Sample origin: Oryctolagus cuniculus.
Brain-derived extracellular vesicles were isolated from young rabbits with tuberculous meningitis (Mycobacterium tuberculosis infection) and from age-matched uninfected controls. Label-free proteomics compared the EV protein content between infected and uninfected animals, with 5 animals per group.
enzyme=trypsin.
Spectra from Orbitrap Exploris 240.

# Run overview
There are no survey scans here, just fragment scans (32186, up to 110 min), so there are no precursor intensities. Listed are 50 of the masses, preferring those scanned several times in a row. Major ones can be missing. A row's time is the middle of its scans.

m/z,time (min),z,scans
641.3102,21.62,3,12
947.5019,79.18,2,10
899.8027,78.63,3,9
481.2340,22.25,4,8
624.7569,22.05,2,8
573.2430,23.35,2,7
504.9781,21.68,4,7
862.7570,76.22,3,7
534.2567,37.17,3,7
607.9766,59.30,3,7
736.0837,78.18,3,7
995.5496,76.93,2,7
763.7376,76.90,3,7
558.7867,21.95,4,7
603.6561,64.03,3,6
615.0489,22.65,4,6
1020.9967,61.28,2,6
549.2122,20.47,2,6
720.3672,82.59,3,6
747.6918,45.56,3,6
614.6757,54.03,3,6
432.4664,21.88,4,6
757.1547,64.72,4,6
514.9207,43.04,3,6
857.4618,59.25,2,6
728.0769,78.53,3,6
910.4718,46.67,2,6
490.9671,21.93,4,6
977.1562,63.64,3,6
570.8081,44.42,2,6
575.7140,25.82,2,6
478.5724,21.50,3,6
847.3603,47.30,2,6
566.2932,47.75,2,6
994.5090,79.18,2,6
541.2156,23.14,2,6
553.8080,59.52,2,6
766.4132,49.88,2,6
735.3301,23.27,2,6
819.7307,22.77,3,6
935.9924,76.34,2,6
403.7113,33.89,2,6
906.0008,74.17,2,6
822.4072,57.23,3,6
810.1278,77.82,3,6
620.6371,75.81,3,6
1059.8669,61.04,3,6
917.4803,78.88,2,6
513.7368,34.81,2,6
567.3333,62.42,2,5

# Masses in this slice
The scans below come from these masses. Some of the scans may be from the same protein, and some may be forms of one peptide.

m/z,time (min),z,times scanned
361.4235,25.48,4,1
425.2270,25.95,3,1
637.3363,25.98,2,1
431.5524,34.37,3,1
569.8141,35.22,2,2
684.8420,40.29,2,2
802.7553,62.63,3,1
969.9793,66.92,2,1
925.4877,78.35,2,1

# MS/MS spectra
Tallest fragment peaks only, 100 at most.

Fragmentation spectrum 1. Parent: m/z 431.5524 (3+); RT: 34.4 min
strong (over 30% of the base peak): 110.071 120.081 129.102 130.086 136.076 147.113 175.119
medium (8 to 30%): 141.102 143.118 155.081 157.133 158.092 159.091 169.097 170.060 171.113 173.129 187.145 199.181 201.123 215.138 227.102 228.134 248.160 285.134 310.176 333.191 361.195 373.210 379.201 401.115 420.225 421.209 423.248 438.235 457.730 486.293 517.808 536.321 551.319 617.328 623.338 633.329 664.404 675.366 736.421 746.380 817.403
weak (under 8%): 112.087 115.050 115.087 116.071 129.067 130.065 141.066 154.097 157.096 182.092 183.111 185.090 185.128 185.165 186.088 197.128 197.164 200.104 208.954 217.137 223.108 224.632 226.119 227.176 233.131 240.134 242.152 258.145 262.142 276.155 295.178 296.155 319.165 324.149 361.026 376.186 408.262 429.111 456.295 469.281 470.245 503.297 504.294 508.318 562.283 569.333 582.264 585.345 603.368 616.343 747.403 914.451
Annotation:
110.071  immonium H
120.081  immonium F
129.102  y1-H2O
130.086  y1-NH3
136.076  immonium Y
147.113  y1
159.091  immonium W
333.191  y2
379.201  b3
457.730  y7 2+
470.245  y3
582.264  int PAEFH
617.328  y4
817.403  y6
914.451  y7
Rank 1: KYSPAEFHWK
Probability correct: 99%
Source protein: Calsyntenin-1 (CLSTN1, A0A5F9CJE1)
Further peaks fit a co-eluting peptide: GGIM(+15.99)LPEK, 2+, precursor 430.73. Ions: b2 115.050, b3 228.134, y2 276.155, y3 373.210, y4 486.293, y5 633.329

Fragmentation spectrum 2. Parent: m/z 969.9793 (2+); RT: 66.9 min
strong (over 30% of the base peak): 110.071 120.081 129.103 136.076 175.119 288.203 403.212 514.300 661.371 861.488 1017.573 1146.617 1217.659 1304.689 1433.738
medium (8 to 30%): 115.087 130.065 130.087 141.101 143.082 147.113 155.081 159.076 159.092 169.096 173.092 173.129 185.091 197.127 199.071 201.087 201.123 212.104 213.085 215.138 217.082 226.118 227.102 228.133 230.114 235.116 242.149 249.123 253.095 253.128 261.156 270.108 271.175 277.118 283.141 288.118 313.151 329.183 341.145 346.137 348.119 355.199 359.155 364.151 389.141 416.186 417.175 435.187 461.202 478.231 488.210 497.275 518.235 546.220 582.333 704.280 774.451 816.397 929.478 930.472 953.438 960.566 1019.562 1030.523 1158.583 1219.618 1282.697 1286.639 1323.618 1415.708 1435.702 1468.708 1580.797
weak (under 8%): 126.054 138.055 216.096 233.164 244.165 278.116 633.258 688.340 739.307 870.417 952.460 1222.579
Annotation:
115.087  a2
120.081  immonium F
143.082  b2
159.076  int AS
173.092  int AE-CO
173.129  int SL-CO
175.119  y1
199.071  int SE-H2O
201.087  int AE
201.123  int SL
212.104  b3-H2O
217.082  int SE
227.102  int PE
230.114  b3
249.123  int EF-CO
270.108  int ASE-H2O
271.175  y2-NH3
277.118  int EF
288.118  int ASE
288.203  y2
341.145  b4-H2O
346.137  int SEF-H2O
359.155  b4
364.151  int SEF
435.187  int ASEF
488.210  b5-H2O
497.275  y4-NH3
514.300  y4
661.371  y5
774.451  y6
861.488  y7
1017.573  y9
1146.617  y10
1217.659  y11
1304.689  y12
1415.708  y13-H2O
1433.738  y13
1580.797  y14
Rank 1: AASEFESAEGVSLFPELR
Probability correct: 99%
Source protein: Calsyntenin-1 (CLSTN1, A0A5F9CJE1)

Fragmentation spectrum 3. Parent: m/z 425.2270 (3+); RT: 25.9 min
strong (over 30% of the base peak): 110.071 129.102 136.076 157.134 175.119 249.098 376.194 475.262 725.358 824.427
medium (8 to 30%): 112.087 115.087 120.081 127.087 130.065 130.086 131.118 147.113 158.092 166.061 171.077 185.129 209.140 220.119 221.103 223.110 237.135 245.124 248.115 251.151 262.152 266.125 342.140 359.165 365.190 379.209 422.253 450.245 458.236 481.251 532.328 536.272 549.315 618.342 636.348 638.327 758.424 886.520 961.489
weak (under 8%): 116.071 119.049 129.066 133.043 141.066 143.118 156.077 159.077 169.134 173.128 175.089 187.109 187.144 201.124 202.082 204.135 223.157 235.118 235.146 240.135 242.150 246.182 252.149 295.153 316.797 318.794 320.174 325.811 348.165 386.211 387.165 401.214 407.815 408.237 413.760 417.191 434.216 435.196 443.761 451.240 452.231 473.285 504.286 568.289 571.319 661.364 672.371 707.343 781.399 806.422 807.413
Annotation:
110.071  immonium H
112.087  immonium R-NH3
136.076  immonium Y
157.134  a2
158.092  y1-NH3
175.119  y1
185.129  b2
187.109  int VS
202.082  int NS
209.140  int HV-CO
237.135  int HV
242.150  int LQ
245.124  y2-NH3
262.152  y2
266.125  int QH
359.165  y3-NH3
376.194  y3
379.209  int LQH
422.253  a4
450.245  b4
458.236  y4-NH3
475.262  y4
481.251  y8 2+
536.272  y9-H2O 2+
549.315  b5
618.342  b6-H2O
636.348  b6
638.327  y5
707.343  y6-H2O
725.358  y6
781.399  b7-H2O
806.422  y7-H2O
824.427  y7
961.489  y8
Rank 1: ALQHVSYVNSR
Probability correct: 99%
Source protein: Calsyntenin-1 (CLSTN1, A0A5F9CJE1)

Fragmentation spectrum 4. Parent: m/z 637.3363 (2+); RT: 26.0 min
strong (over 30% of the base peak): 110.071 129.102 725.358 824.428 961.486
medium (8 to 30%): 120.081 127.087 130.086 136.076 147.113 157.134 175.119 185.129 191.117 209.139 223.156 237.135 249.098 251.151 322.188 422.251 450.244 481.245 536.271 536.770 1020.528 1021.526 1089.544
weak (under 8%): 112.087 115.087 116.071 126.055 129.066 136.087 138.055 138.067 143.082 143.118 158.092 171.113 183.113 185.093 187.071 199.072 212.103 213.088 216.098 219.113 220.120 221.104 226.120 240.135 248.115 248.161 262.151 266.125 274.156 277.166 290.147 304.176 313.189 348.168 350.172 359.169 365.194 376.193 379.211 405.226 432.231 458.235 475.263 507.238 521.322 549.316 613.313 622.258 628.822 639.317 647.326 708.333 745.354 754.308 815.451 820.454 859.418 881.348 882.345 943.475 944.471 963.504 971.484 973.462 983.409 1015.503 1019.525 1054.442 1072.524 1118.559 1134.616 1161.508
The same neutral mass as scan 3, at another charge and at about the same time. Shared peaks include that scan's y1, y2, y3, y4, y6, y7, y8 and y8 2+.
Annotation:
110.071  immonium H
112.087  immonium R-NH3
136.076  immonium Y
157.134  a2
158.092  y1-NH3
175.119  y1
185.129  b2
209.139  int HV-CO
237.135  int HV
262.151  y2
266.125  int QH
313.189  b3
350.172  int VSY
359.169  y3-NH3
365.194  int QHV
376.193  y3
379.211  int LQH
422.251  a4
432.231  b4-H2O
450.244  b4
458.235  y4-NH3
475.263  y4
481.245  y8 2+
521.322  a5
536.271  y9-H2O 2+
536.770  y9-H2O 2+ M+1
549.316  b5
628.822  p-NH3 2+
708.333  y6-NH3
725.358  y6
824.428  y7
943.475  y8-H2O
961.486  y8
1072.524  y9-NH3
1089.544  y9
Rank 1: ALQHVSYVNSR
Probability correct: 99%
Source protein: Calsyntenin-1 (CLSTN1, A0A5F9CJE1)

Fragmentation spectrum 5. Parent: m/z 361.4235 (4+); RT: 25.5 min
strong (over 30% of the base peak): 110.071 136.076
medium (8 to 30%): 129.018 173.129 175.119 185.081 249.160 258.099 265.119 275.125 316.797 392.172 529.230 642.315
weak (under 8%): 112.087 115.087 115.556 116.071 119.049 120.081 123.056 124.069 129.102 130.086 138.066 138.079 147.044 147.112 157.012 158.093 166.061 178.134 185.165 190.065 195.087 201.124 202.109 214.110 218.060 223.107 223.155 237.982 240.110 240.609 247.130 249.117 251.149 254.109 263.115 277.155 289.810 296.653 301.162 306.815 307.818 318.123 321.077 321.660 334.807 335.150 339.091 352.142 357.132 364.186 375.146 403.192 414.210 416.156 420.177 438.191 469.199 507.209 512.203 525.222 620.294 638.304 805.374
Annotation:
110.071  immonium H
112.087  immonium R-NH3
136.076  immonium Y
138.066  b2 2+
158.093  y1-NH3
173.129  int SL-CO
175.119  y1
190.065  int GC(+57.02)-CO
195.087  int HG
201.124  int SL
218.060  int GC(+57.02)
223.155  int LH-CO
247.130  a2
249.160  int LY-CO
251.149  int LH
254.109  b4-H2O 2+
263.115  b4 2+
265.119  y4 2+
275.125  b2
277.155  int LY
318.123  y2-NH3
321.660  y5 2+
335.150  y2
364.186  int YSL
375.146  y3-NH3
392.172  y3
403.192  y6 2+
420.177  b3-H2O
438.191  b3
507.209  b4-H2O
512.203  y4-NH3
525.222  b4
529.230  y4
620.294  b5-H2O
638.304  b5
642.315  y5
805.374  y6
Rank 1: HHYSLYLHGC(+57.02)R
Probability correct: 99%
Source protein: Calsyntenin-1 (CLSTN1, A0A5F9CJE1)

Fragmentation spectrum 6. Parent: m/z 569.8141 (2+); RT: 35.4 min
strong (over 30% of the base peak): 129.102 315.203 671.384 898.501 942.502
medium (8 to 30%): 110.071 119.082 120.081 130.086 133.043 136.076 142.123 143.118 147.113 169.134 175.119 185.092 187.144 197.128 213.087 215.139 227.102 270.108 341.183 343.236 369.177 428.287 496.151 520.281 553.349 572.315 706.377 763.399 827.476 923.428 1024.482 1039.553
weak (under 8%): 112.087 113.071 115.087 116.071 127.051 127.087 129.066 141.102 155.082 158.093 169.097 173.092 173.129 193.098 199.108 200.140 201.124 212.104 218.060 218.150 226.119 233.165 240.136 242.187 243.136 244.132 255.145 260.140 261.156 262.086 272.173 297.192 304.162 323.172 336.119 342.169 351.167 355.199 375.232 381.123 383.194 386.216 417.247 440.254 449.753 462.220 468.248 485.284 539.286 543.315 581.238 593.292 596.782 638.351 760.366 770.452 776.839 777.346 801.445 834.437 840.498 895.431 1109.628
Annotation:
112.087  immonium R-NH3
158.093  y1-NH3
169.134  a2
175.119  y1
197.128  b2
255.145  y2-NH3
270.108  int PDG
272.173  y2
341.183  a4
351.167  b4-H2O
369.177  b4
386.216  y3
440.254  a5
468.248  b5
485.284  y4
520.281  y10 2+
572.315  y5
671.384  y6
770.452  y7
827.476  y8
942.502  y9
1039.553  y10
Rank 1: VPDGVVSVNPR
Probability correct: 99%
Source protein: Calsyntenin-1 (CLSTN1, A0A5F9CJE1)
Further peaks fit a co-eluting peptide: ITC(+57.02)GYDLPAK, 2+, precursor 569.29. Ions: y1 147.113, b2 215.139, y2 218.150, y3 315.203, y4 428.287, y5 543.315, y6 706.377, y7 763.399, y8 923.428, y9 1024.482

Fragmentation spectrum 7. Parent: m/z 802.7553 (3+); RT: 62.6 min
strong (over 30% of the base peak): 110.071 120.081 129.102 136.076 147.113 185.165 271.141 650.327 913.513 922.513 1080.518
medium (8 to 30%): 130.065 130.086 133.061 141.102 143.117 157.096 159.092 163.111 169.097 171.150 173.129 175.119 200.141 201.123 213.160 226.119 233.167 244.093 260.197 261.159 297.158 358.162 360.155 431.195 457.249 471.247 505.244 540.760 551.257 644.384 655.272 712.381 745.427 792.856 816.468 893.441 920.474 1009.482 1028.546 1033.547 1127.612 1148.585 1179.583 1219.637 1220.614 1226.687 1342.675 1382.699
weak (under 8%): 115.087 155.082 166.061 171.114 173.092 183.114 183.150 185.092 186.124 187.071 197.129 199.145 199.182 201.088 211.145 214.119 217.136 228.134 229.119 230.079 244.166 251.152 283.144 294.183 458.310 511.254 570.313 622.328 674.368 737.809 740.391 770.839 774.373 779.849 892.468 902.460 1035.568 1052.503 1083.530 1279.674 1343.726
Annotation:
110.071  immonium H
120.081  immonium F
175.119  y1
244.093  int GEG
251.152  b2
294.183  y5 2+
360.155  int PFD
431.195  int PFDA
458.310  y4
505.244  b9 2+
540.760  b10 2+
551.257  b5
644.384  y6
650.327  b6
745.427  y7
816.468  y8
913.513  y9
1009.482  b9
1028.546  y10
1080.518  b10
1127.612  y11
1179.583  b11
1226.687  y12
Rank 1: IHGQDVPFDAVVVDPATGEGLIR with an M+1 precursor
Probability correct: 99%
Source protein: Calsyntenin-1 (CLSTN1, A0A5F9CJE1)

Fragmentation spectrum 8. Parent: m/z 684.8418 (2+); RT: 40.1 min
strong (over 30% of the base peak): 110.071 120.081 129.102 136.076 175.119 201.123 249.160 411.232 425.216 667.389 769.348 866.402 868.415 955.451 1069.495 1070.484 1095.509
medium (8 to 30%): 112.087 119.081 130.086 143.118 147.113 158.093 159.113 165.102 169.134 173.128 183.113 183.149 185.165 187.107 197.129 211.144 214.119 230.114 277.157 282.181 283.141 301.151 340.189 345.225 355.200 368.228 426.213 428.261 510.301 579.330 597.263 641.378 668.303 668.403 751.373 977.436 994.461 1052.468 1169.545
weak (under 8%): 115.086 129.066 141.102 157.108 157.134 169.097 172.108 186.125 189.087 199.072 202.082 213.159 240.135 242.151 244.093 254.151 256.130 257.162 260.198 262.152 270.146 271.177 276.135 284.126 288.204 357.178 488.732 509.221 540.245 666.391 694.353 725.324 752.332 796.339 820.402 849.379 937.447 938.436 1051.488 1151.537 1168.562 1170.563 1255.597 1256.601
Annotation:
112.087  immonium R-NH3
136.076  immonium Y
157.108  y1-H2O
158.093  y1-NH3
173.128  a2
175.119  y1
183.113  b2-H2O
201.123  b2
230.114  int TAG
244.093  int AGD
262.152  y2
282.181  b3-H2O
283.141  int SVN-H2O
301.151  int SVN
425.216  y3
540.245  y4
597.263  y5
668.303  y6
752.332  y7-NH3
769.348  y7
868.415  y8
937.447  y9-H2O
955.451  y9
1051.488  y10-H2O
1052.468  y10-NH3
1069.495  y10
1151.537  y11-NH3
1168.562  y11
1255.597  y12
1256.601  y12 M+1
Rank 1: LSVNSVTAGDYSR
Probability correct: 90%
Source protein: Translin (TSN, G1U7Q6)

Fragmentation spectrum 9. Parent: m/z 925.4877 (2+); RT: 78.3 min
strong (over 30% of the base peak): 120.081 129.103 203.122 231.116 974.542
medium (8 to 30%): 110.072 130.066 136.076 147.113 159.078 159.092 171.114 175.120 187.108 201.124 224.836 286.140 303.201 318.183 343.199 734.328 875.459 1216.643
Annotation: no ion series assigned
Rank 1: no reliable match

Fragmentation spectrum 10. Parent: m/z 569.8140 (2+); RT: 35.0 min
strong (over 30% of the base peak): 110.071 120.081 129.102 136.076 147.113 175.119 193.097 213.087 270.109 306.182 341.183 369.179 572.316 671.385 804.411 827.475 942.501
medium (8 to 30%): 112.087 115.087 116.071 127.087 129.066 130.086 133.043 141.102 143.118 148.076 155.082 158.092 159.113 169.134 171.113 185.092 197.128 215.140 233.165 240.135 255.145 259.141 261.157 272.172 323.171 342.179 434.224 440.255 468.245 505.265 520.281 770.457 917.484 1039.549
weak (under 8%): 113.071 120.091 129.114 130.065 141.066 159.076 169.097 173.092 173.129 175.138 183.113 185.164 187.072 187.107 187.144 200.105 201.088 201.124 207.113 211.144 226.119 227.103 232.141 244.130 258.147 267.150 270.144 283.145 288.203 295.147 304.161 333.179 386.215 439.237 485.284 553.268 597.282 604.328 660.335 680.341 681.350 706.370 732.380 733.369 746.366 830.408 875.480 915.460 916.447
The same precursor as scan 6 and at about the same time. The peaks in common include scan 6's y4, y5, y6, y7, y8, y9, y10 and y10 2+.
Annotation:
112.087  immonium R-NH3
129.114  immonium R
158.092  y1-NH3
169.134  a2
175.119  y1
197.128  b2
255.145  y2-NH3
270.109  int PDG
272.172  y2
341.183  a4
369.179  b4
386.215  y3
468.245  b5
485.284  y4
520.281  y10 2+
572.316  y5
671.385  y6
770.457  y7
827.475  y8
942.501  y9
1039.549  y10
Rank 1: VPDGVVSVNPR
Probability correct: 99%
Source protein: Calsyntenin-1 (CLSTN1, A0A5F9CJE1)

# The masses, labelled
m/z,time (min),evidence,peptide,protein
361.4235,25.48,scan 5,HHYSLYLHGC(+57.02)R,CLSTN1
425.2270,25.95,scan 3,ALQHVSYVNSR,CLSTN1
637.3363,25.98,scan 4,ALQHVSYVNSR,CLSTN1
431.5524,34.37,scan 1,KYSPAEFHWK,CLSTN1
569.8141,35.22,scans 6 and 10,VPDGVVSVNPR,CLSTN1
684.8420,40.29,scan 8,LSVNSVTAGDYSR,TSN
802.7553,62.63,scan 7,IHGQDVPFDAVVVDPATGEGLIR with an M+1 precursor,CLSTN1
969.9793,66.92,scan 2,AASEFESAEGVSLFPELR,CLSTN1
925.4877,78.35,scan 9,not assigned,-

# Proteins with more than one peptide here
- Scans 1, 2, 3, 4, 5, 6, 7 and 10: 6 peptides of Calsyntenin-1 (CLSTN1, A0A5F9CJE1). These scans cover residues 58-80, 342-352, 385-395, 409-418, 570-580 and 635-652 of its 951 residues.